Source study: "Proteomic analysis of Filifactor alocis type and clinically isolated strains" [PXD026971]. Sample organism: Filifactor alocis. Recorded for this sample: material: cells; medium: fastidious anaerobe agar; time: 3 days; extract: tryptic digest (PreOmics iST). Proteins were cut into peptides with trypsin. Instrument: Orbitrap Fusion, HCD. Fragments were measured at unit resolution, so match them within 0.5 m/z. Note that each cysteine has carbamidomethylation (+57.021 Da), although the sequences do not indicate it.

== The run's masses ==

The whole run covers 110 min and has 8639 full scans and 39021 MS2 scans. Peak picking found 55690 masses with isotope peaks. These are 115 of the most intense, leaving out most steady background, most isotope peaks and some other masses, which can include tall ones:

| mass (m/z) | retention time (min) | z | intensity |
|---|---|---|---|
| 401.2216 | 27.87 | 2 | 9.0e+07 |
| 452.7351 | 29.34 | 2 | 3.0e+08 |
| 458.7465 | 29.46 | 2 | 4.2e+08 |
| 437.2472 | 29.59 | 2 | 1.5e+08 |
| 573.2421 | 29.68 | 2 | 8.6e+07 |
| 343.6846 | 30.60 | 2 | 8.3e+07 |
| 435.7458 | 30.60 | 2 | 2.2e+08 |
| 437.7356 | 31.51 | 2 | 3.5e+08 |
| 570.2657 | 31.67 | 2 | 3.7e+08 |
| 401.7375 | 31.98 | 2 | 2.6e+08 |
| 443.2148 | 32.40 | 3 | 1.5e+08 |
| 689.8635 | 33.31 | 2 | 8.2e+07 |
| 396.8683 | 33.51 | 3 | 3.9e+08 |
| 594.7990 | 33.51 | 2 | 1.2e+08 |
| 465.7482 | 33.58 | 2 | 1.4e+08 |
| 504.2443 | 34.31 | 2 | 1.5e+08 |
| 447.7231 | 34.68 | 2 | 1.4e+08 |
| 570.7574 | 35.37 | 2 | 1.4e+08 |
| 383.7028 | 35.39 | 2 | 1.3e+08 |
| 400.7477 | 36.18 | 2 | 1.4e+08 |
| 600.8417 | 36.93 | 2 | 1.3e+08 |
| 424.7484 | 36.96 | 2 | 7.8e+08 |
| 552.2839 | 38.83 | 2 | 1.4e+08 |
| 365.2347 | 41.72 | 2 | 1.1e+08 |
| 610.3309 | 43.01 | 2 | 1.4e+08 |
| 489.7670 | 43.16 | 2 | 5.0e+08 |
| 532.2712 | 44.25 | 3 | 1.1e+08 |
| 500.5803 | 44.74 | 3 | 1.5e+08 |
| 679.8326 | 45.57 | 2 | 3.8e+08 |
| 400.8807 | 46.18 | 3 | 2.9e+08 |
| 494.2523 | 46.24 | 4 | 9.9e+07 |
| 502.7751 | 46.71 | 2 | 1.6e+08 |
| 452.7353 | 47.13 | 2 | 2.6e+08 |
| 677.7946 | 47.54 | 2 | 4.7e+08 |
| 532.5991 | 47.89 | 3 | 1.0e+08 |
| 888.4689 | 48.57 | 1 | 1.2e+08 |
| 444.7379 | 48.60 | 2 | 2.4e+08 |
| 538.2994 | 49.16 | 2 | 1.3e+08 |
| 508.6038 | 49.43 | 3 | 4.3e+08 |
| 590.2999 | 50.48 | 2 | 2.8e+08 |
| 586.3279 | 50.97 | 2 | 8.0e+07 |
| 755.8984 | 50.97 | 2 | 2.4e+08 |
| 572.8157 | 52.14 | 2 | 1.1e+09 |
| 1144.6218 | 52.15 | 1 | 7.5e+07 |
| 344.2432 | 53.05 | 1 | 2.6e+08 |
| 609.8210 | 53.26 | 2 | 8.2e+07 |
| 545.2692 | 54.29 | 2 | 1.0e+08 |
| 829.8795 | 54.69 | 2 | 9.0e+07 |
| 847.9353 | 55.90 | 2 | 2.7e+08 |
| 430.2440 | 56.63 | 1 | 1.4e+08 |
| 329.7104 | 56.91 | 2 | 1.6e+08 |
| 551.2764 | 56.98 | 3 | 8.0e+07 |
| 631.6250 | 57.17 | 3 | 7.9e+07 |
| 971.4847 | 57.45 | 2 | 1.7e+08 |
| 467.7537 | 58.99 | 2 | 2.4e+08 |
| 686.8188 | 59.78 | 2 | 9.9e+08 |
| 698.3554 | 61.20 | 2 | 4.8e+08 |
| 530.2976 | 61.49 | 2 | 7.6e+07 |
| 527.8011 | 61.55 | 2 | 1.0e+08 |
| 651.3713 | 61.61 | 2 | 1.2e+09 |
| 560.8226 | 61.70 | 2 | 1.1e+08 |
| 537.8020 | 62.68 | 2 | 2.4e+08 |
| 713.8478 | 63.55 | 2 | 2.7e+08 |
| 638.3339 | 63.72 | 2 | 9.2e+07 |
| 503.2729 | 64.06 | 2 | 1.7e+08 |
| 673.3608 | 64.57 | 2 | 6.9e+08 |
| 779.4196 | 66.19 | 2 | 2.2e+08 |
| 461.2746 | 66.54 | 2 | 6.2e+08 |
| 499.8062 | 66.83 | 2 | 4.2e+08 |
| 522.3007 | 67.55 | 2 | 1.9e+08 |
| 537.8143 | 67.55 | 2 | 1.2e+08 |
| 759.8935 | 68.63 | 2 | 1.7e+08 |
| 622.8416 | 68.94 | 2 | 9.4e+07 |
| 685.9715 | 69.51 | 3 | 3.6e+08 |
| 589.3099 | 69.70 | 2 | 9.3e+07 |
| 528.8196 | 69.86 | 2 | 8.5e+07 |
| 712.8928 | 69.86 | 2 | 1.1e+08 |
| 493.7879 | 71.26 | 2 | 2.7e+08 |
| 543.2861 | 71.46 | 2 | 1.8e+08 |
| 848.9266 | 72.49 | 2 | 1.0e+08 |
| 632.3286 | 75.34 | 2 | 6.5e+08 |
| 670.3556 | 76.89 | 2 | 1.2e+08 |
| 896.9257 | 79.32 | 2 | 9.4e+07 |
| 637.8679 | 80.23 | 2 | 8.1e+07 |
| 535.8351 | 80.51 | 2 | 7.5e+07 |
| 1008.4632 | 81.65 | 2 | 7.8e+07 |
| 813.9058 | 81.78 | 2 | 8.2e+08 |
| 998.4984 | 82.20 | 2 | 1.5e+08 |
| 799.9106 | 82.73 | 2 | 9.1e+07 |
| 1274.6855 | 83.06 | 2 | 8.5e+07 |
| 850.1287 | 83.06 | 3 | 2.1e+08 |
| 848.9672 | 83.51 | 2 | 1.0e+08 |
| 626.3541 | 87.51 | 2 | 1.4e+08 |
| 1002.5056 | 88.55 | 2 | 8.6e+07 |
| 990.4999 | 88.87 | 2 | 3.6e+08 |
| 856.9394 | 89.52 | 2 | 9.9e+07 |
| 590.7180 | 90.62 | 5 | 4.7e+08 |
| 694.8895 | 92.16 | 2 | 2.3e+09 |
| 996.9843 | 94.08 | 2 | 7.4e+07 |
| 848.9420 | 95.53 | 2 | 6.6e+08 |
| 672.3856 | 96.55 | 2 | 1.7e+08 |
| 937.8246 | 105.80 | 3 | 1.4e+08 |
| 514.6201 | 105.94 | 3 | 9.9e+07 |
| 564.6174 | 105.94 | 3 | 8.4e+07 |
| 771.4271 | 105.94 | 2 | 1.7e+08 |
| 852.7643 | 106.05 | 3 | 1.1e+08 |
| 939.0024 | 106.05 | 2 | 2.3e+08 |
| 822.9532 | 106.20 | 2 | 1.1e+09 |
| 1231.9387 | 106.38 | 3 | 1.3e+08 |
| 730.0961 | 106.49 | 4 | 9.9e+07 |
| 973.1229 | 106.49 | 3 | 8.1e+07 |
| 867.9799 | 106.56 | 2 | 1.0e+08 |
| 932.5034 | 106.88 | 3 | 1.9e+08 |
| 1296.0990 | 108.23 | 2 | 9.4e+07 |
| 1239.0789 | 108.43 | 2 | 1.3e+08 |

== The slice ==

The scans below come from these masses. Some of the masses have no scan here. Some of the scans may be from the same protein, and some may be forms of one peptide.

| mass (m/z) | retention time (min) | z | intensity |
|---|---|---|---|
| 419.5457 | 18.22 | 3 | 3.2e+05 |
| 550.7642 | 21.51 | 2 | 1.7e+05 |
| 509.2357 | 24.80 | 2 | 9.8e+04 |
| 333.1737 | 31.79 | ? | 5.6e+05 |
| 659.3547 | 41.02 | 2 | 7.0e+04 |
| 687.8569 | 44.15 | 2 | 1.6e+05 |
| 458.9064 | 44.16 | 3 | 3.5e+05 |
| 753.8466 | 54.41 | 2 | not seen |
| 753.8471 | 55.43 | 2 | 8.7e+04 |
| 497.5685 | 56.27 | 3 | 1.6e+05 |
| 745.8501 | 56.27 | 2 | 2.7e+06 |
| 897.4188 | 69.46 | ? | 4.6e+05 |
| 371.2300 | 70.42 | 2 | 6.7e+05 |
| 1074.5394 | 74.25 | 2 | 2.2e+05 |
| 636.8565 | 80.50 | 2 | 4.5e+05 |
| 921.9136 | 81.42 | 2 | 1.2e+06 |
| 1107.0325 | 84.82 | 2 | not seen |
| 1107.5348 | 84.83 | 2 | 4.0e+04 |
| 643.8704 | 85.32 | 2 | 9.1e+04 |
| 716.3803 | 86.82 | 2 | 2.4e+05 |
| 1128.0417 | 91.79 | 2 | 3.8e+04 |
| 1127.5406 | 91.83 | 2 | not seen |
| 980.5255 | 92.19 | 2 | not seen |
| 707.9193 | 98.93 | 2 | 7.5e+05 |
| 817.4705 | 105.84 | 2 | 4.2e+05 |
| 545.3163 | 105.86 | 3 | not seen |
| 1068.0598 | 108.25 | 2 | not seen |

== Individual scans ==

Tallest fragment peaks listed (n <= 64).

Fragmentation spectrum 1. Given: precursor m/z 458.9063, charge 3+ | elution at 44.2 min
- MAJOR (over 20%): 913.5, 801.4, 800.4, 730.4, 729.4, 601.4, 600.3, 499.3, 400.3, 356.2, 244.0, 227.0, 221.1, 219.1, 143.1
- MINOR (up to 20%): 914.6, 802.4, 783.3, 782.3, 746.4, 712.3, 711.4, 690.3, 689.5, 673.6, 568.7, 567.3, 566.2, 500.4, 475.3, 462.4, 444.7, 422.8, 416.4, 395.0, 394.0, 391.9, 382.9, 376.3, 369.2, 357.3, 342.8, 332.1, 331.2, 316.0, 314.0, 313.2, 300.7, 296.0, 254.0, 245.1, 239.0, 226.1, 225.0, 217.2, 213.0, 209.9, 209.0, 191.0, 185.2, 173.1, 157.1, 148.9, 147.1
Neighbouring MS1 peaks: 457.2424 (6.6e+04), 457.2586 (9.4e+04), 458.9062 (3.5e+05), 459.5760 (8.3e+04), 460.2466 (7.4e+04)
Peak annotations: 147.1 (y(1)), 400.3 (y(3)), 499.3 (y(4)), 600.3 (y(5)), 300.7 (y(5)++), 729.4 (y(6)), 800.4 (y(7)), 913.5 (y(8)), 331.2 (b(3)), 356.2 (y(6)-H2O++), 314.0 (b(3)-NH3), 227.0 (b(2)-NH3 or y(2)-NH3), 244.0 (b(2) or y(2)), 566.2 (b(10)++ or y(10)++), 500.4 (y(4) M+1), 601.4 (y(5) M+1), 730.4 (y(6) M+1), 801.4 (y(7) M+1), 914.6 (y(8) M+1)
Peptide call: DQSMIAETVRPK
ID confidence: 99%
Runners-up: -

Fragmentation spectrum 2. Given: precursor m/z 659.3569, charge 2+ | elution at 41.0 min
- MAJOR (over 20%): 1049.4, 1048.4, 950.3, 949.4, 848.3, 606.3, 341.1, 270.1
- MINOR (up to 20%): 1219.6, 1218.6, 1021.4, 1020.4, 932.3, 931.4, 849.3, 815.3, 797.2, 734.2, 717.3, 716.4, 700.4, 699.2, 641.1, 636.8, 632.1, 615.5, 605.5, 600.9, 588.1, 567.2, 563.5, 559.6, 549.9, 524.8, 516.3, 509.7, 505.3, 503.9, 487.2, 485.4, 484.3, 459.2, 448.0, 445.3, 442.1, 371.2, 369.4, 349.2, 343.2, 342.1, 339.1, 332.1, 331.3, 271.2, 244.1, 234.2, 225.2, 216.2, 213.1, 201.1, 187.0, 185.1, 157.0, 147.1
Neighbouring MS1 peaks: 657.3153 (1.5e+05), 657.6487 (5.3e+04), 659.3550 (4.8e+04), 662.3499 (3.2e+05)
Peak annotations: 147.1 (y(1)), 234.2 (y(2)), 349.2 (y(3)), 448.0 (y(4)), 505.3 (y(5)), 606.3 (y(6)), 734.2 (y(7)), 848.3 (y(8)), 949.4 (y(9)), 1048.4 (y(10)), 524.8 (y(10)++), 1218.6 (y(12)), 157.0 (b(2)), 270.1 (b(3)), 369.4 (b(4)), 216.2 (y(2)-H2O), 332.1 (y(3)-NH3), 487.2 (y(5)-H2O), 716.4 (y(7)-H2O), 717.3 (y(7)-NH3), 931.4 (y(9)-H2O), 932.3 (y(9)-NH3), 567.2 (b(6)-NH3), 341.1 (a(4)), 442.1 (a(5)), 849.3 (y(8) M+1), 950.3 (y(9) M+1), 1049.4 (y(10) M+1)
Peptide call: VGIVTNQTGVDSK
ID confidence: 99%
Runners-up: -

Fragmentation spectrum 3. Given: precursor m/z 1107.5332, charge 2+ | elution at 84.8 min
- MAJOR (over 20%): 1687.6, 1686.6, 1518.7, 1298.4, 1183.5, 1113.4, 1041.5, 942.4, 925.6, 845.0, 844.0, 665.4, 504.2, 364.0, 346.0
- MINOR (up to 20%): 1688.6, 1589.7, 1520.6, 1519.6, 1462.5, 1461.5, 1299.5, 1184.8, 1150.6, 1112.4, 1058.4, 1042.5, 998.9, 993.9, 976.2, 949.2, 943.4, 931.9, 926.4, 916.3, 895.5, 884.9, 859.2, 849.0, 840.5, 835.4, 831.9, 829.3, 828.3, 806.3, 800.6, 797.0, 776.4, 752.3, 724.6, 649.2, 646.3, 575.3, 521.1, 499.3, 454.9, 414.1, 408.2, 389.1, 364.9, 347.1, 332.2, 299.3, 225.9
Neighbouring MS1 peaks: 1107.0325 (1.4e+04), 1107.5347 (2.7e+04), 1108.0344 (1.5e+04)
Peak annotations: 408.2 (y(3)), 521.1 (y(4)), 665.4 (y(6)), 828.3 (y(7)), 942.4 (y(8)), 1041.5 (y(9)), 1112.4 (y(10)), 1183.5 (y(11)), 1298.4 (y(12)), 1461.5 (y(13)), 1518.7 (y(14)), 1589.7 (y(15)), 1686.6 (y(16)), 844.0 (y(16)++), 925.6 (y(17)++), 364.0 (b(3)), 752.3 (b(7)), 504.2 (y(4)-NH3), 346.0 (b(3)-H2O), 1520.6 (a(14)), 364.9 (b(3) M+1), 829.3 (y(7) M+1), 943.4 (y(8) M+1), 1042.5 (y(9) M+1), 1299.5 (y(12) M+1), 1462.5 (y(13) M+1), 1519.6 (y(14) M+1)
Peptide call: ISYYPAGYDAAVNYGSLNFK with an M+1 precursor
ID confidence: 99%
Runners-up: -

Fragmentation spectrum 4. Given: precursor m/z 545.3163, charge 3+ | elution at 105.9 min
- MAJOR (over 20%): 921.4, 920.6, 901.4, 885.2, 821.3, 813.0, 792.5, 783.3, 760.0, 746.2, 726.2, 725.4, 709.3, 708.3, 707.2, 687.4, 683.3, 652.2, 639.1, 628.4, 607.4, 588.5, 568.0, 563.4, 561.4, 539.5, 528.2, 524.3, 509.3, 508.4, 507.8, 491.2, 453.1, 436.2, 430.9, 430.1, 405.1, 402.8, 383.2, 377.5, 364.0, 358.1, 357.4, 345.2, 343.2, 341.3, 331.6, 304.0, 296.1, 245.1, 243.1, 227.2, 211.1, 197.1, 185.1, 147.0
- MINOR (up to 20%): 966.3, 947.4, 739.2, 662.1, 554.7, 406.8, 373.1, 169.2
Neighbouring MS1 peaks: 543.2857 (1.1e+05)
Peak annotations: 508.4 (y(4)), 607.4 (y(5)), 708.3 (y(6)), 821.3 (y(7)), 920.6 (y(8)), 405.1 (b(4)), 358.1 (b(7)++), 628.4 (b(12)-H2O++), 539.5 (parent-H2O+++), 709.3 (y(6) M+1), 921.4 (y(8) M+1)
Peptide call: AGYIIPVVITVFADR
ID confidence: 90%
Runners-up: -

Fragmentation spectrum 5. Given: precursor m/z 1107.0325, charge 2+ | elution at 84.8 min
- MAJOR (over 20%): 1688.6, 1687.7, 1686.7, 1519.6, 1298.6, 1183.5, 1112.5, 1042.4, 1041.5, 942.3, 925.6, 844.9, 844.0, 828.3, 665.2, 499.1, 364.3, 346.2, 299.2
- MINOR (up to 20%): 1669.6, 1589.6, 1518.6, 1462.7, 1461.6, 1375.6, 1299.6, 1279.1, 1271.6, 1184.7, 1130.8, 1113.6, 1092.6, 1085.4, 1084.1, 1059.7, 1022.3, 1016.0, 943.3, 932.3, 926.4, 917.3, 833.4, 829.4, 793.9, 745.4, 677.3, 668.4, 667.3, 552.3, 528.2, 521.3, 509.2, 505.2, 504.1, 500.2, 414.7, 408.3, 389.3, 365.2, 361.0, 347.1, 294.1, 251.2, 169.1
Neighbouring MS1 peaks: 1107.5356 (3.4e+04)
Peak annotations: 294.1 (y(2)), 408.3 (y(3)), 521.3 (y(4)), 665.2 (y(6)), 828.3 (y(7)), 942.3 (y(8)), 1041.5 (y(9)), 1112.5 (y(10)), 1183.5 (y(11)), 1298.6 (y(12)), 1461.6 (y(13)), 1518.6 (y(14)), 1589.6 (y(15)), 1686.7 (y(16)), 844.0 (y(16)++), 925.6 (y(17)++), 364.3 (b(3)), 1271.6 (b(12)), 504.1 (y(4)-NH3), 1669.6 (y(16)-NH3), 346.2 (b(3)-H2O), 509.2 (b(4)-H2O), 677.3 (b(6)-H2O), 499.1 (a(4)), 667.3 (a(6)), 829.4 (y(7) M+1), 943.3 (y(8) M+1), 1113.6 (y(10) M+1), 1299.6 (y(12) M+1), 1462.7 (y(13) M+1), 1687.7 (y(16) M+1)
Peptide call: ISYYPAGYDAAVNYGSLNFK
ID confidence: 99%
Runners-up: -

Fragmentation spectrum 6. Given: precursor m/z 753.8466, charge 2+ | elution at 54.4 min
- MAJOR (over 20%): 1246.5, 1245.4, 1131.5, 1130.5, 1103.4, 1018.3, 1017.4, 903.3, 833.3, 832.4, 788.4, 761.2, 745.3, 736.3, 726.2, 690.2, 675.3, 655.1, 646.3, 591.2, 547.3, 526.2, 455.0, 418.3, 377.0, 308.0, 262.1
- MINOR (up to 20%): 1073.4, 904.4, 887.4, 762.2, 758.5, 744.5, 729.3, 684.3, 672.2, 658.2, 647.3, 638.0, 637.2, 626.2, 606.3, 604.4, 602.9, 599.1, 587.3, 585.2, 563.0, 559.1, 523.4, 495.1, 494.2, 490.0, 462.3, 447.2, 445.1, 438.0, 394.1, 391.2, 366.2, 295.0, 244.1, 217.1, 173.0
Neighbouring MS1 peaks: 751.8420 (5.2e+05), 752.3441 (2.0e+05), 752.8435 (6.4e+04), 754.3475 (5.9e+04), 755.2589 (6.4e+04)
Peak annotations: 418.3 (y(4)), 547.3 (y(5)), 646.3 (y(6)), 761.2 (y(7)), 832.4 (y(8)), 903.3 (y(9)), 1017.4 (y(10)), 1130.5 (y(11)), 1245.4 (y(12)), 262.1 (b(2)), 377.0 (b(3)), 490.0 (b(4)), 604.4 (b(5)), 675.3 (b(6)), 244.1 (b(2)-H2O), 587.3 (b(5)-NH3), 658.2 (b(6)-NH3), 729.3 (b(7)-NH3), 462.3 (a(4)), 762.2 (y(7) M+1), 833.3 (y(8) M+1), 904.4 (y(9) M+1), 1018.3 (y(10) M+1), 1131.5 (y(11) M+1), 1246.5 (y(12) M+1)
Peptide call: M(+15.99)NDLNAADVEAATR
ID confidence: 99%
Runners-up: -

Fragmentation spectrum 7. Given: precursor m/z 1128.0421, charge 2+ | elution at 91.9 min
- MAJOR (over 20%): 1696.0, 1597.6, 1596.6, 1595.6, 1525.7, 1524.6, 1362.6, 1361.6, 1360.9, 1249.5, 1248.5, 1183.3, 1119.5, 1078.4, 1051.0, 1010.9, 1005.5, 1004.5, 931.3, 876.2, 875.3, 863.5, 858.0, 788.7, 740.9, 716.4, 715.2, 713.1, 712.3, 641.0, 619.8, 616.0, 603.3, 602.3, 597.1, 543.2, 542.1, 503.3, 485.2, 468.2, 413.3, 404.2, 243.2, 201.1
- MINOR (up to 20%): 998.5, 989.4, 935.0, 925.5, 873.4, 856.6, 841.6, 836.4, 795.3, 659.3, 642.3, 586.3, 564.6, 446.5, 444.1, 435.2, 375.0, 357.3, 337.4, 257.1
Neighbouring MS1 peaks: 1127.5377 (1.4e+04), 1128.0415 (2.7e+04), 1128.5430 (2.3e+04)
Peak annotations: 404.2 (y(4)), 503.3 (y(5)), 602.3 (y(6)), 715.2 (y(7)), 1004.5 (y(10)), 1119.5 (y(11)), 1248.5 (y(12)), 1361.6 (y(13)), 1524.6 (y(14)), 1595.6 (y(15)), 375.0 (b(3)), 659.3 (b(6)), 201.1 (y(2)-NH3), 257.1 (y(3)-H2O), 542.1 (b(5)-H2O), 642.3 (b(6)-NH3), 712.3 (b(7)-H2O), 713.1 (b(7)-NH3), 875.3 (b(8)-H2O), 989.4 (b(9)-NH3), 485.2 (b(4)-H2O or y(5)-H2O), 876.2 (b(8)-NH3 or y(17)++), 603.3 (y(6) M+1), 1005.5 (y(10) M+1), 1249.5 (y(12) M+1), 1525.7 (y(14) M+1), 1596.6 (y(15) M+1)
Peptide call: EMNQGVAYLEDGTMIVVEGAK with an M+1 precursor
ID confidence: 99%
Runners-up: -

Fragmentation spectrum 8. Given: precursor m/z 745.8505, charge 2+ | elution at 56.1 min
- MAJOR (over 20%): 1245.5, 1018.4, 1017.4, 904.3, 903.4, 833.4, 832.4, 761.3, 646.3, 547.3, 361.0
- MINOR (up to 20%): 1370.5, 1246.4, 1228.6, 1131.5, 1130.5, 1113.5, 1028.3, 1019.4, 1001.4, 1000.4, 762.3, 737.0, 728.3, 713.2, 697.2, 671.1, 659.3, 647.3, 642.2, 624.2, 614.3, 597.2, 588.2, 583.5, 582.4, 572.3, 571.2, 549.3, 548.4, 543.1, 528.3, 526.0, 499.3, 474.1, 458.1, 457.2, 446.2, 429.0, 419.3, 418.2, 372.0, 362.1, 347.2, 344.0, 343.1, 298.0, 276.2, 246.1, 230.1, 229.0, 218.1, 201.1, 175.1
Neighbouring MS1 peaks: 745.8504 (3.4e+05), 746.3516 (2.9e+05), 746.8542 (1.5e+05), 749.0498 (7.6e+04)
Relative to scan 6, the neutral mass is about 15.99 Da lighter. The peaks in common include scan 6's y(5), y(6), y(7), y(8), y(9), y(10), y(11) and y(12). Shifted by that mass: that scan's b(2) to 246.1, b(3) to 361.0, b(4) to 474.1, b(5) to 588.2, b(6) to 659.3.
Peak annotations: 175.1 (y(1)), 276.2 (y(2)), 347.2 (y(3)), 418.2 (y(4)), 547.3 (y(5)), 646.3 (y(6)), 761.3 (y(7)), 832.4 (y(8)), 903.4 (y(9)), 1017.4 (y(10)), 1130.5 (y(11)), 1245.5 (y(12)), 246.1 (b(2)), 361.0 (b(3)), 474.1 (b(4)), 588.2 (b(5)), 659.3 (b(6)), 1000.4 (y(10)-NH3), 1113.5 (y(11)-NH3), 1228.6 (y(12)-NH3), 229.0 (b(2)-NH3), 343.1 (b(3)-H2O), 457.2 (b(4)-NH3), 571.2 (b(5)-NH3), 642.2 (b(6)-NH3), 713.2 (b(7)-NH3), 218.1 (a(2)), 446.2 (a(4)), 737.0 (parent-H2O++), 362.1 (b(3) M+1), 419.3 (y(4) M+1), 548.4 (y(5) M+1), 572.3 (b(5)-NH3 M+1), 647.3 (y(6) M+1), 762.3 (y(7) M+1), 833.4 (y(8) M+1), 904.3 (y(9) M+1), 1001.4 (y(10)-NH3 M+1), 1018.4 (y(10) M+1), 1131.5 (y(11) M+1), 1246.4 (y(12) M+1)
Peptide call: MNDLNAADVEAATR
ID confidence: 99%
Runners-up: -

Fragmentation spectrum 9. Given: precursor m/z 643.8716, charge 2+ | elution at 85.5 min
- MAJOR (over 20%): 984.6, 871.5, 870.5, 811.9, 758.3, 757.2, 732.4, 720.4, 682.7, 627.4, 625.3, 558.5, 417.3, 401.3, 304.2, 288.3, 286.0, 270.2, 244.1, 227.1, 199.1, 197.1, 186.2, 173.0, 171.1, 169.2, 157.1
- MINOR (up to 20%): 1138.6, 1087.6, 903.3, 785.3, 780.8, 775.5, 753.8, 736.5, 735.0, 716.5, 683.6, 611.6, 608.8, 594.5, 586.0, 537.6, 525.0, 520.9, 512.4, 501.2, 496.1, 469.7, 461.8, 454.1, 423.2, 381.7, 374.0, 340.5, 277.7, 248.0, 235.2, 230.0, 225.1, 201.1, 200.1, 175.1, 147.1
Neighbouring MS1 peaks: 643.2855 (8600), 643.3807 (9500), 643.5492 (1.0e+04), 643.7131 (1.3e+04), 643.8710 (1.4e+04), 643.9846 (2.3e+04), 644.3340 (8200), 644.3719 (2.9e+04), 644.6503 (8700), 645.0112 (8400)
Peak annotations: 288.3 (y(2)), 401.3 (y(3)), 757.2 (y(6)), 870.5 (y(7)), 304.2 (b(3)), 417.3 (b(4)), 270.2 (y(2)-H2O), 286.0 (b(3)-H2O), 512.4 (b(5)-H2O), 147.1 (a(2)), 157.1 (b(2)-H2O or y(1)-H2O), 175.1 (y(1) or b(2)), 758.3 (y(6) M+1), 871.5 (y(7) M+1)
Peptide call: SSELLNEILLR
ID confidence: 75%
Runners-up: something unlisted (25%)

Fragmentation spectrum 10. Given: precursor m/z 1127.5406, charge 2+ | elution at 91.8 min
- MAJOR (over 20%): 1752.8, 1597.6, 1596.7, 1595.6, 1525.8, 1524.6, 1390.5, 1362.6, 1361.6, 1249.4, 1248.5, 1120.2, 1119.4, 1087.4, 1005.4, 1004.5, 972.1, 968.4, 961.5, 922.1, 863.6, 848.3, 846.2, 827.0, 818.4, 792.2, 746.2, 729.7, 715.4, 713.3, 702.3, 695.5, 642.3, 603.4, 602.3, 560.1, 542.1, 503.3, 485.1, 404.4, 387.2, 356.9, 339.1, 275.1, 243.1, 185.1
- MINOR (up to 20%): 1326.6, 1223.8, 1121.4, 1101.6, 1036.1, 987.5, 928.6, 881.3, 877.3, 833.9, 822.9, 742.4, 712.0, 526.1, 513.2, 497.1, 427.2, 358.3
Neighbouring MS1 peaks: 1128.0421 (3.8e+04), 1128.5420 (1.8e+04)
Peak annotations: 275.1 (y(3)), 404.4 (y(4)), 503.3 (y(5)), 602.3 (y(6)), 715.4 (y(7)), 846.2 (y(8)), 1004.5 (y(10)), 1119.4 (y(11)), 1248.5 (y(12)), 1361.6 (y(13)), 1524.6 (y(14)), 1595.6 (y(15)), 560.1 (b(5)), 387.2 (y(4)-NH3), 987.5 (y(10)-NH3), 243.1 (b(2)-H2O), 485.1 (b(4)-H2O), 542.1 (b(5)-H2O), 642.3 (b(6)-NH3), 713.3 (b(7)-NH3), 1390.5 (b(13)-H2O), 702.3 (a(7)), 1005.4 (y(10) M+1), 1120.2 (y(11) M+1), 1249.4 (y(12) M+1), 1362.6 (y(13) M+1), 1525.8 (y(14) M+1), 1596.7 (y(15) M+1)
Peptide call: EMNQGVAYLEDGTMIVVEGAK
ID confidence: 99%
Runners-up: -

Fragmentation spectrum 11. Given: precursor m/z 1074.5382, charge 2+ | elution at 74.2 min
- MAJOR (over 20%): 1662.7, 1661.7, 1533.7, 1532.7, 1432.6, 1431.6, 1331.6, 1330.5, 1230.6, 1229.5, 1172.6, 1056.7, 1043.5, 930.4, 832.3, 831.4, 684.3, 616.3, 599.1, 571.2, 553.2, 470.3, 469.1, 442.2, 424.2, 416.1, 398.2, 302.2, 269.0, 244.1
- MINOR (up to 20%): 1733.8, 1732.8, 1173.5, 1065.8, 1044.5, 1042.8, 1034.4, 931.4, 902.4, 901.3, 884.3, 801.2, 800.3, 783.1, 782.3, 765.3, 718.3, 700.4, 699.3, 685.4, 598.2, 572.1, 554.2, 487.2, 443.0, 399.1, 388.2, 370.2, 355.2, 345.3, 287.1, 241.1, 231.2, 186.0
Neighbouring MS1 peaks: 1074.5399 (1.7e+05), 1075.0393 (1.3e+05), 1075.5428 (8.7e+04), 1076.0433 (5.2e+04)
Peak annotations: nothing assigned
Peptide call: no peptide assigned

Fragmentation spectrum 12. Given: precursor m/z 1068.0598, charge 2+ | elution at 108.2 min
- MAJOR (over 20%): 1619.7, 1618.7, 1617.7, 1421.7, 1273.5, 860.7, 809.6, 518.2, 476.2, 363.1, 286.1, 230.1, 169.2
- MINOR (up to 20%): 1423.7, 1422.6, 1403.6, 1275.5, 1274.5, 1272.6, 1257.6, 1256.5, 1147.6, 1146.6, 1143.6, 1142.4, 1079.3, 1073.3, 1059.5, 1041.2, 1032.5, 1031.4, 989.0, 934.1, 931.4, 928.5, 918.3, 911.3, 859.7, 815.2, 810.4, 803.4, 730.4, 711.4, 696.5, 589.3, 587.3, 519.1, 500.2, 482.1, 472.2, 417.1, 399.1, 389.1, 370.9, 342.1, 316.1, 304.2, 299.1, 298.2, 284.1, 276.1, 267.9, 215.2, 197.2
Peak annotations: 276.1 (y(2)), 363.1 (y(3)), 476.2 (y(4)), 589.3 (y(5)), 803.4 (y(7)), 918.3 (y(8)), 1031.4 (y(9)), 1146.6 (y(10)), 1421.7 (y(12)), 711.4 (y(12)++), 1617.7 (y(14)), 809.6 (y(14)++), 417.1 (b(4)), 518.2 (b(5)), 286.1 (b(3)-H2O), 399.1 (b(4)-H2O), 500.2 (b(5)-H2O), 389.1 (a(4)), 587.3 (a(6)), 519.1 (b(5) M+1), 1422.6 (y(12) M+1), 1618.7 (y(14) M+1)
Peptide call: DSTLTPVFQDLDTLLLSEK
ID confidence: 99%
Runners-up: -

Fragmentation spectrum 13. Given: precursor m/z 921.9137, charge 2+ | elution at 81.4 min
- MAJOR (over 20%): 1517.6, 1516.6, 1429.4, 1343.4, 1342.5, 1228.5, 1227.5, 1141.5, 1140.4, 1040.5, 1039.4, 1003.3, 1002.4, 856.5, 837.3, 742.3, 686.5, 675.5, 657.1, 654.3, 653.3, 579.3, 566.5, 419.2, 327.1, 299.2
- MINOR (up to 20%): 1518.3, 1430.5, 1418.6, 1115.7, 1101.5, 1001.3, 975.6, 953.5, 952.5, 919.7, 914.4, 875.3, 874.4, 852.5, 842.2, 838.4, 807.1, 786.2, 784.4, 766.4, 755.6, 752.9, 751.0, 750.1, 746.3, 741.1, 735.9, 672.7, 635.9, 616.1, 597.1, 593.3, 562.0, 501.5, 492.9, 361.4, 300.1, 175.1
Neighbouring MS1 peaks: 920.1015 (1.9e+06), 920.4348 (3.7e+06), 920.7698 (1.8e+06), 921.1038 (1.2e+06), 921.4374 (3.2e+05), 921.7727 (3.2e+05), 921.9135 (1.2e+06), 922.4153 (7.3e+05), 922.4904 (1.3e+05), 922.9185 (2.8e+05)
Peak annotations: 175.1 (y(1)), 419.2 (y(3)), 653.3 (y(5)), 766.4 (y(6)), 837.3 (y(7)), 952.5 (y(8)), 1039.4 (y(9)), 1140.4 (y(10)), 1227.5 (y(11)), 1342.5 (y(12)), 1429.4 (y(13)), 1516.6 (y(14)), 327.1 (b(2)), 616.1 (b(5)), 786.2 (b(7)-H2O), 299.2 (a(2)), 654.3 (y(5) M+1), 838.4 (y(7) M+1), 1040.5 (y(9) M+1), 1141.5 (y(10) M+1), 1228.5 (y(11) M+1), 1343.4 (y(12) M+1), 1430.5 (y(13) M+1), 1517.6 (y(14) M+1)
Peptide call: YYSSDSTSDAISFPFR
ID confidence: 99%
Runners-up: -

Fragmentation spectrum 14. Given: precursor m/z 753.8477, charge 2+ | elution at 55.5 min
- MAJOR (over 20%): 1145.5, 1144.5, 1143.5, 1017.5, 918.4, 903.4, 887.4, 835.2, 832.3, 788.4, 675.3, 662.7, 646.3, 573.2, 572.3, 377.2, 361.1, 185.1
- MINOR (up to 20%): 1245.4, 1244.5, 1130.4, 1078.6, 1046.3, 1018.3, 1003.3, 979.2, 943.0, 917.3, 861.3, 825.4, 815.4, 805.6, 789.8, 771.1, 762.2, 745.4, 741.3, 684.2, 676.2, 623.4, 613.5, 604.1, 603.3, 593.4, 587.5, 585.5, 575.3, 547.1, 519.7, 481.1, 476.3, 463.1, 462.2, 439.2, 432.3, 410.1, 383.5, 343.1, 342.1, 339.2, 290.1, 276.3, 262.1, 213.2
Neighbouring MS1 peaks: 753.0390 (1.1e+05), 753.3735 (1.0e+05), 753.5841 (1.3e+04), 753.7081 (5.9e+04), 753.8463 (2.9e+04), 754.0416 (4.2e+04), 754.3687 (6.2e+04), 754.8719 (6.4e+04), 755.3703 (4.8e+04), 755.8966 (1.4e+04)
The same precursor as scan 6. The peaks in common include that scan's b(2), b(3), b(6), y(6), y(8), y(9), y(10) and y(12).
Peak annotations: 646.3 (y(6)), 832.3 (y(8)), 903.4 (y(9)), 1017.5 (y(10)), 1245.4 (y(12)), 623.4 (y(12)++), 262.1 (b(2)), 377.2 (b(3)), 675.3 (b(6)), 861.3 (b(8)), 815.4 (y(8)-NH3), 462.2 (a(4)), 676.2 (b(6) M+1), 1018.3 (y(10) M+1)
Peptide call: M(+15.99)NDLNAADVEAATR
ID confidence: 99%
Runners-up: -

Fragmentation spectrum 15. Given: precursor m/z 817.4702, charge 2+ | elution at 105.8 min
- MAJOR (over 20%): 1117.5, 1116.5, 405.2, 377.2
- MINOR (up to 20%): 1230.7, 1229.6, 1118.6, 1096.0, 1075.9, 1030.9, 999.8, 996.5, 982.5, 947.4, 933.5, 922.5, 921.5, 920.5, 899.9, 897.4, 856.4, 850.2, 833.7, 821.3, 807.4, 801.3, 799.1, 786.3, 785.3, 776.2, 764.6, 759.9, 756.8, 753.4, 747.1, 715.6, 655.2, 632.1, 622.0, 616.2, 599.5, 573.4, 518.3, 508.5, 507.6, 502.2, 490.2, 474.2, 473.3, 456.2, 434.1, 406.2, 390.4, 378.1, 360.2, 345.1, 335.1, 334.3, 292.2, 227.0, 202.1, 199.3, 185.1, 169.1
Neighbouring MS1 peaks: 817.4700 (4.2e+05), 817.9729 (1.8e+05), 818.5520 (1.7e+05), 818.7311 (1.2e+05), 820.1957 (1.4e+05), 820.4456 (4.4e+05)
Peak annotations: 920.5 (y(8)), 1116.5 (y(10)), 1229.6 (y(11)), 292.2 (b(3)), 405.2 (b(4)), 518.3 (b(5)), 377.2 (a(4)), 406.2 (b(4) M+1), 921.5 (y(8) M+1), 1117.5 (y(10) M+1)
Peptide call: AGYIIPVVITVFADR
ID confidence: 99%
Runners-up: -

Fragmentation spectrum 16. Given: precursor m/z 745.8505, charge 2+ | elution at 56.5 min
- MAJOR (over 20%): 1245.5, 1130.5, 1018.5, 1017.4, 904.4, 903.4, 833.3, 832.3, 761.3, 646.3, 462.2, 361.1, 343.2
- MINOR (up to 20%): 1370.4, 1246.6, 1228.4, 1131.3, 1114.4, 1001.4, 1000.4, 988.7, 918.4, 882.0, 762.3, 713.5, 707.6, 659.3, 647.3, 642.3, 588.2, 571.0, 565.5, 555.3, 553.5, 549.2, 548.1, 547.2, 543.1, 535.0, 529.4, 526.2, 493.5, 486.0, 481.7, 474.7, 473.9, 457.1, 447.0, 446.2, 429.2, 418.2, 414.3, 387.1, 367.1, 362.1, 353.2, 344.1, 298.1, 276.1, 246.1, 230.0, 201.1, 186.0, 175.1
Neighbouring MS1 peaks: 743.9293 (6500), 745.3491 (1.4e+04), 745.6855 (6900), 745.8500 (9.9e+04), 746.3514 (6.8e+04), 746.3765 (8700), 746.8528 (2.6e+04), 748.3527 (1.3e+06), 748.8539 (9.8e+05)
Same precursor as scan 8 and at about the same time. Recurring here: scan 8's y(5), y(6), y(7), y(8), y(9), y(10), y(11) and y(12).
Peak annotations: 175.1 (y(1)), 276.1 (y(2)), 418.2 (y(4)), 547.2 (y(5)), 646.3 (y(6)), 761.3 (y(7)), 832.3 (y(8)), 903.4 (y(9)), 1017.4 (y(10)), 1130.5 (y(11)), 1245.5 (y(12)), 246.1 (b(2)), 361.1 (b(3)), 588.2 (b(5)), 659.3 (b(6)), 1000.4 (y(10)-NH3), 1228.4 (y(12)-NH3), 343.2 (b(3)-H2O), 457.1 (b(4)-NH3), 642.3 (b(6)-NH3), 446.2 (a(4)), 362.1 (b(3) M+1), 647.3 (y(6) M+1), 762.3 (y(7) M+1), 833.3 (y(8) M+1), 904.4 (y(9) M+1), 1018.5 (y(10) M+1), 1131.3 (y(11) M+1), 1246.6 (y(12) M+1)
Peptide call: MNDLNAADVEAATR
ID confidence: 99%
Runners-up: -

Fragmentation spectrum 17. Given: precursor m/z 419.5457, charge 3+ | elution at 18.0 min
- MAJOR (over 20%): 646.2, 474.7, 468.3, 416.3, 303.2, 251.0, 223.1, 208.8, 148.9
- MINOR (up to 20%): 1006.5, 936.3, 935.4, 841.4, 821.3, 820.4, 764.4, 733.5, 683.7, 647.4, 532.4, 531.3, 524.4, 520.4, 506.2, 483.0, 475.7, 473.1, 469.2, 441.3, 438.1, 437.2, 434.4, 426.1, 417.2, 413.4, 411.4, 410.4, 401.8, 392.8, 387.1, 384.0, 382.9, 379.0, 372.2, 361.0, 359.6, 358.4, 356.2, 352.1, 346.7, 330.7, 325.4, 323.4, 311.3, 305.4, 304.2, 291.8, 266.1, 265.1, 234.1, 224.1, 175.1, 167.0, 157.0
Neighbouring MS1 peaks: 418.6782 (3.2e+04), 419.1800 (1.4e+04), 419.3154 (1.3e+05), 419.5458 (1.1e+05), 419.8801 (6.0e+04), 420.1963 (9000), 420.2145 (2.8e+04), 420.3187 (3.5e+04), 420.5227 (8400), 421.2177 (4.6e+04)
Peak annotations: 175.1 (y(1)), 303.2 (y(2)), 416.3 (y(3)), 208.8 (y(3)++), 531.3 (y(4)), 646.2 (y(5)), 820.4 (y(7)), 935.4 (y(8)), 468.3 (y(8)++), 1006.5 (y(9)), 251.0 (b(2)), 437.2 (b(4)), 841.4 (b(8)), 157.0 (y(1)-H2O), 401.8 (y(7)-H2O++), 506.2 (b(5)-H2O), 223.1 (a(2)), 417.2 (y(3) M+1), 821.3 (y(7) M+1), 936.3 (y(8) M+1)
Peptide call: HIADSSDDLKR
ID confidence: 99%
Runners-up: -

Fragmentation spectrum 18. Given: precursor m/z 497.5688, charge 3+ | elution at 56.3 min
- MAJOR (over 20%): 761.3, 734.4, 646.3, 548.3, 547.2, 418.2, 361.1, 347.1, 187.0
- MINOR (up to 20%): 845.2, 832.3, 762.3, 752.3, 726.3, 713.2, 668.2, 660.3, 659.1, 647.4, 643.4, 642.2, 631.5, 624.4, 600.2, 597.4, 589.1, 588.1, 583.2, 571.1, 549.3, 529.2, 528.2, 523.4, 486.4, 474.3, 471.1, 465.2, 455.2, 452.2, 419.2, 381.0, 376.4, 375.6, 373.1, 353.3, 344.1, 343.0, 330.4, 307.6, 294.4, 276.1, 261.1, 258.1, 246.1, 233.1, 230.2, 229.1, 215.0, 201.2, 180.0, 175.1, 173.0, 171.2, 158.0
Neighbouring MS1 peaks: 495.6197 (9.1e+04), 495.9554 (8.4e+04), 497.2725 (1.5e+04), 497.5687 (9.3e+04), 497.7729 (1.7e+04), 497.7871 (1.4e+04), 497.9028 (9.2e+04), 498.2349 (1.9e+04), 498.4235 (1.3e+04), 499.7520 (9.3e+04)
The same neutral mass as scan 8, at another charge and at about the same time. Recurring here: scan 8's y(1), y(2), y(3), y(4), y(5), y(6), y(7) and y(8).
Peak annotations: 175.1 (y(1)), 276.1 (y(2)), 347.1 (y(3)), 418.2 (y(4)), 547.2 (y(5)), 646.3 (y(6)), 761.3 (y(7)), 832.3 (y(8)), 452.2 (y(9)++), 246.1 (b(2)), 361.1 (b(3)), 474.3 (b(4)), 588.1 (b(5)), 659.1 (b(6)), 845.2 (b(8)), 158.0 (y(1)-NH3), 258.1 (y(2)-H2O), 529.2 (y(5)-H2O), 343.0 (b(3)-H2O), 344.1 (b(3)-NH3), 571.1 (b(5)-NH3), 642.2 (b(6)-NH3), 713.2 (b(7)-NH3), 528.2 (b(10)-H2O++), 419.2 (y(4) M+1), 548.3 (y(5) M+1), 643.4 (b(6)-NH3 M+1), 647.4 (y(6) M+1), 660.3 (b(6) M+1), 762.3 (y(7) M+1)
Peptide call: MNDLNAADVEAATR
ID confidence: 99%
Runners-up: -

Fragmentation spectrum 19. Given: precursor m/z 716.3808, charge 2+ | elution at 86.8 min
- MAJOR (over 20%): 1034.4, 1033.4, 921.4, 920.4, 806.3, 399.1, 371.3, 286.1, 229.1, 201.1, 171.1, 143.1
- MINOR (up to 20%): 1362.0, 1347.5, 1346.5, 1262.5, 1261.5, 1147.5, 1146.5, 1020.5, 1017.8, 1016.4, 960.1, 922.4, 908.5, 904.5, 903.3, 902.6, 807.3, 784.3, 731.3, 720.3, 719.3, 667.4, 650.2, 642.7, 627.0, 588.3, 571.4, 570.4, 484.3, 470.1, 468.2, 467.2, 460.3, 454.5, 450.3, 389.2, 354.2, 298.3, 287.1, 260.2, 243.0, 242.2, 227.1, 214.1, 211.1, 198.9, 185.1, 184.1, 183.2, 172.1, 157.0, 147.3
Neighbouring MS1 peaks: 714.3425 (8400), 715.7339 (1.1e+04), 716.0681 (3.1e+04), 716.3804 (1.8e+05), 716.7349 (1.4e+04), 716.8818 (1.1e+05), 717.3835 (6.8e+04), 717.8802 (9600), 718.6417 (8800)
Peak annotations: 260.2 (y(2)), 389.2 (y(3)), 460.3 (y(4)), 588.3 (y(5)), 719.3 (y(6)), 806.3 (y(7)), 920.4 (y(8)), 1033.4 (y(9)), 1146.5 (y(10)), 1261.5 (y(11)), 171.1 (b(2)), 286.1 (b(3)), 399.1 (b(4)), 242.2 (y(2)-H2O), 243.0 (y(2)-NH3), 570.4 (y(5)-H2O), 903.3 (y(8)-NH3), 1016.4 (y(9)-NH3), 143.1 (a(2)), 484.3 (a(5)), 371.3 (a(4) or y(3)-H2O), 720.3 (y(6) M+1), 807.3 (y(7) M+1), 904.5 (y(8)-NH3 M+1), 921.4 (y(8) M+1), 1034.4 (y(9) M+1), 1147.5 (y(10) M+1)
Peptide call: GLDILNSMQAELK
ID confidence: 99%
Runners-up: -

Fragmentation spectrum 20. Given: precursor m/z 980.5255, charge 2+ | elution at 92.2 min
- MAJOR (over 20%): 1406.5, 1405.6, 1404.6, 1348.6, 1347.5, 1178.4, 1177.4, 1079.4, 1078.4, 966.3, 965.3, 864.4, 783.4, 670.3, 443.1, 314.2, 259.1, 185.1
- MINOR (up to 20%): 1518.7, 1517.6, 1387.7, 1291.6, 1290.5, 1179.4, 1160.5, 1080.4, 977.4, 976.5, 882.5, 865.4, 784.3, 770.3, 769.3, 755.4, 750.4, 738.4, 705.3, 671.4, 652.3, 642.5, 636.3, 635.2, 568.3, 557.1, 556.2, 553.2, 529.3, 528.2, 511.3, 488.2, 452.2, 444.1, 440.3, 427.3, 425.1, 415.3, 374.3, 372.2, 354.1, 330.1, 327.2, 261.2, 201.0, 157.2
Peak annotations: 261.2 (y(2)), 374.3 (y(3)), 488.2 (y(4)), 635.2 (y(5)), 750.4 (y(6)), 864.4 (y(7)), 965.3 (y(8)), 1078.4 (y(9)), 1177.4 (y(10)), 1290.5 (y(11)), 1347.5 (y(12)), 1404.6 (y(13)), 1517.6 (y(14)), 185.1 (b(2)), 314.2 (b(3)), 443.1 (b(4)), 556.2 (b(5)), 670.3 (b(7)), 783.4 (b(8)), 882.5 (b(9)), 1160.5 (y(10)-NH3), 1387.7 (y(13)-NH3), 425.1 (b(4)-H2O), 652.3 (b(7)-H2O), 157.2 (a(2)), 415.3 (a(4)), 528.2 (a(5)), 755.4 (a(8)), 444.1 (b(4) M+1), 671.4 (b(7) M+1), 784.3 (b(8) M+1), 865.4 (y(7) M+1), 966.3 (y(8) M+1), 1079.4 (y(9) M+1), 1178.4 (y(10) M+1), 1291.6 (y(11) M+1), 1348.6 (y(12) M+1), 1405.6 (y(13) M+1), 1518.7 (y(14) M+1)
Peptide call: LAEELGGIVLTNDFNLNK
ID confidence: 99%
Runners-up: -

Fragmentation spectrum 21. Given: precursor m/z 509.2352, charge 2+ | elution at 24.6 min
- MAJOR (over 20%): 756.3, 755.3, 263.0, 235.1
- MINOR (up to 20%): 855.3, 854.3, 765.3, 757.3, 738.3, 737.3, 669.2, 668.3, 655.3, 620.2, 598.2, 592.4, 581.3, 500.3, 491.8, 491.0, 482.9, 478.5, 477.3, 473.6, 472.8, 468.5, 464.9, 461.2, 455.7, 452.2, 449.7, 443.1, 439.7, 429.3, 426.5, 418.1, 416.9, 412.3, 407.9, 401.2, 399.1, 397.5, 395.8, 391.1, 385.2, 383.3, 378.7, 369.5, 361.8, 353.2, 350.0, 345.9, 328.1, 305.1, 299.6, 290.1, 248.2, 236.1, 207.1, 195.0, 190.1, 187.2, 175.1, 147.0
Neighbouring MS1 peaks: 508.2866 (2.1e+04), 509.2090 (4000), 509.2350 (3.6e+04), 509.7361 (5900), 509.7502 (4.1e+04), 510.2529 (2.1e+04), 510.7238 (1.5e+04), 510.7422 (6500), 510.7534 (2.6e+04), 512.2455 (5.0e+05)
Peak annotations: 175.1 (y(1)), 290.1 (y(2)), 418.1 (y(3)), 581.3 (y(4)), 668.3 (y(5)), 755.3 (y(6)), 854.3 (y(7)), 263.0 (b(2)), 350.0 (b(3)), 737.3 (y(6)-H2O), 235.1 (a(2)), 500.3 (parent-H2O++), 669.2 (y(5) M+1), 756.3 (y(6) M+1), 855.3 (y(7) M+1)
Peptide call: YVSSYQDR
ID confidence: 99%
Runners-up: -

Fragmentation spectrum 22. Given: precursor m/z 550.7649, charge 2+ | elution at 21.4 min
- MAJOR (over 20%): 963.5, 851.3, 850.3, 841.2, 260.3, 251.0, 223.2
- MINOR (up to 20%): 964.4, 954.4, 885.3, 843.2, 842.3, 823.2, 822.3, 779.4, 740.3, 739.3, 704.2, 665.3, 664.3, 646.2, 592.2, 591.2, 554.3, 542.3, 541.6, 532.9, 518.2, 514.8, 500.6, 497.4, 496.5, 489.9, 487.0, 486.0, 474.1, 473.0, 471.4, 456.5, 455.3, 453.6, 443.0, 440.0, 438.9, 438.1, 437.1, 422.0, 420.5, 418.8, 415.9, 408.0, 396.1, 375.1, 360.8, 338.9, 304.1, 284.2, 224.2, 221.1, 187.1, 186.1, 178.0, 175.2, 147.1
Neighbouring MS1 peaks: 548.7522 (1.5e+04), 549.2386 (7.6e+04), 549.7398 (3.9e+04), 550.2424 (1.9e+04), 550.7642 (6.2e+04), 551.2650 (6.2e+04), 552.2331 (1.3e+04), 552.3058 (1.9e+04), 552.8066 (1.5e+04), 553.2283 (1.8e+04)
Against scan 17, the neutral mass is about 156.10 Da lighter. Shared peaks include that scan's b(2), b(4) and b(8). Shifted by that mass: that scan's y(2) to 147.1 (y(1) here), y(3) to 260.3 (y(2) here), y(4) to 375.1 (y(3) here), y(7) to 664.3 (y(6) here), y(8) to 779.4 (y(7) here).
Peak annotations: 147.1 (y(1)), 260.3 (y(2)), 375.1 (y(3)), 664.3 (y(6)), 779.4 (y(7)), 850.3 (y(8)), 963.5 (y(9)), 251.0 (b(2)), 437.1 (b(4)), 841.2 (b(8)), 954.4 (b(9)), 646.2 (y(6)-H2O), 304.1 (b(3)-H2O), 823.2 (b(8)-H2O), 223.2 (a(2)), 541.6 (parent-H2O++), 665.3 (y(6) M+1), 842.3 (b(8) M+1), 851.3 (y(8) M+1), 964.4 (y(9) M+1)
Peptide call: HIADSSDDLK
ID confidence: 99%
Runners-up: -

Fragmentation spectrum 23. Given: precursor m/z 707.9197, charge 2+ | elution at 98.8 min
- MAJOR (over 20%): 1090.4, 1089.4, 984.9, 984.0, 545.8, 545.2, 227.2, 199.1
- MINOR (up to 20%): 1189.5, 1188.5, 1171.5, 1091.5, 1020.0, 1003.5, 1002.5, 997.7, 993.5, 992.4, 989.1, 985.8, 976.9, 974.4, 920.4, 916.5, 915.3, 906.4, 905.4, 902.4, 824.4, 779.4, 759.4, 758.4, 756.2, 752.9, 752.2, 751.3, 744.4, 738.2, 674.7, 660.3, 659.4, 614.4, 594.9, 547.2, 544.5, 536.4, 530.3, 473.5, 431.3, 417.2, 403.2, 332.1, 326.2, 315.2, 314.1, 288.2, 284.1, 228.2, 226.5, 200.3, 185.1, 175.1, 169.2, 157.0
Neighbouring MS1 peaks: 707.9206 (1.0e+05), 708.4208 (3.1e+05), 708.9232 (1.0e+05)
Peak annotations: 175.1 (y(1)), 288.2 (y(2)), 417.2 (y(3)), 659.4 (y(5)), 758.4 (y(6)), 905.4 (y(7)), 992.4 (y(8)), 1089.4 (y(9)), 545.2 (y(9)++), 1188.5 (y(10)), 594.9 (y(10)++), 227.2 (b(2)), 326.2 (b(3)), 157.0 (y(1)-H2O), 974.4 (y(8)-H2O), 1171.5 (y(10)-NH3), 199.1 (a(2)), 660.3 (y(5) M+1), 759.4 (y(6) M+1), 906.4 (y(7) M+1), 993.5 (y(8) M+1), 1090.4 (y(9) M+1), 1189.5 (y(10) M+1)
Peptide call: LIVPSFVLEELR
ID confidence: 99%
Runners-up: -

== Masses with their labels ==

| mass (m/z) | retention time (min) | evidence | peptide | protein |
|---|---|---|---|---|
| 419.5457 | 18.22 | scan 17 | HIADSSDDLKR | PIN domain protein (D6GR62) |
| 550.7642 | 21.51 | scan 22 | HIADSSDDLK | PIN domain protein (D6GR62) |
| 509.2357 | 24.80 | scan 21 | YVSSYQDR | DUF1343 domain-containing protein (D6GTS3) |
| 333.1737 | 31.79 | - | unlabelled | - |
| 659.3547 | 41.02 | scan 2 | VGIVTNQTGVDSK | DUF1343 domain-containing protein (D6GTS3) |
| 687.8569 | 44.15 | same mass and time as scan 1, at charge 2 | DQSMIAETVRPK | PIN domain protein (D6GR62) |
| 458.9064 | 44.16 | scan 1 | DQSMIAETVRPK | PIN domain protein (D6GR62) |
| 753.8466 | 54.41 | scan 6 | M(+15.99)NDLNAADVEAATR | rplK |
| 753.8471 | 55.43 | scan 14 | M(+15.99)NDLNAADVEAATR | rplK |
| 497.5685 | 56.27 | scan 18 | MNDLNAADVEAATR | rplK |
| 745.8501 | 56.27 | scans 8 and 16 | MNDLNAADVEAATR | rplK |
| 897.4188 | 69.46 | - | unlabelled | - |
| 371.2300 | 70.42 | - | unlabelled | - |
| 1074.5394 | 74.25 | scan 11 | unlabelled | - |
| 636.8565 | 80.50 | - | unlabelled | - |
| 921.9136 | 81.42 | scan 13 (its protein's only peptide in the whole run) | YYSSDSTSDAISFPFR | Channel protein, hemolysin III family (D6GTN9) (rests on one peptide) |
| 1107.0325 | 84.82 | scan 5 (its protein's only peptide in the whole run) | ISYYPAGYDAAVNYGSLNFK | VanW-like protein (D6GU05) (rests on one peptide) |
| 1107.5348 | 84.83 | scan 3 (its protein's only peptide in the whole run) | ISYYPAGYDAAVNYGSLNFK with an M+1 precursor | VanW-like protein (D6GU05) (rests on one peptide) |
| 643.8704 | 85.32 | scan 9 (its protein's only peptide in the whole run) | SSELLNEILLR (uncertain) | Division initiation protein (D6GRV5), if the peptide is right (rests on one peptide) |
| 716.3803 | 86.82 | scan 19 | GLDILNSMQAELK | PIN domain protein (D6GR62) |
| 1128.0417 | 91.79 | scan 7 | EMNQGVAYLEDGTMIVVEGAK with an M+1 precursor | PIN domain protein (D6GR62) |
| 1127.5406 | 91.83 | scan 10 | EMNQGVAYLEDGTMIVVEGAK | PIN domain protein (D6GR62) |
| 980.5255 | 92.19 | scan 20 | LAEELGGIVLTNDFNLNK | PIN domain protein (D6GR62) |
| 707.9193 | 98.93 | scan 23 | LIVPSFVLEELR | PIN domain protein (D6GR62) |
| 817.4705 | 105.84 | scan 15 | AGYIIPVVITVFADR | rplK |
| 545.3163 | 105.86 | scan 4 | AGYIIPVVITVFADR | rplK |
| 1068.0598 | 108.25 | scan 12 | DSTLTPVFQDLDTLLLSEK | DUF1343 domain-containing protein (D6GTS3) |

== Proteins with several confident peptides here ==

- Scans 1, 7, 10, 17, 19, 20, 22 and 23: 7 peptides of PIN domain protein (HMPREF0389_00066, D6GR62). These scans cover residues 154-165, 190-212, 218-230, 253-270 and 309-329 of its 359 residues.
- Scans 2, 12 and 21: 3 peptides of DUF1343 domain-containing protein (HMPREF0389_01512, D6GTS3). These scans cover residues 22-40, 75-87 and 122-129 of its 421 residues.
- Scans 4, 6, 8, 14, 15, 16 and 18: 2 peptides of Large ribosomal subunit protein uL11 (rplK, D6GQ80). These scans cover residues 50-64 and 113-126 of its 141 residues.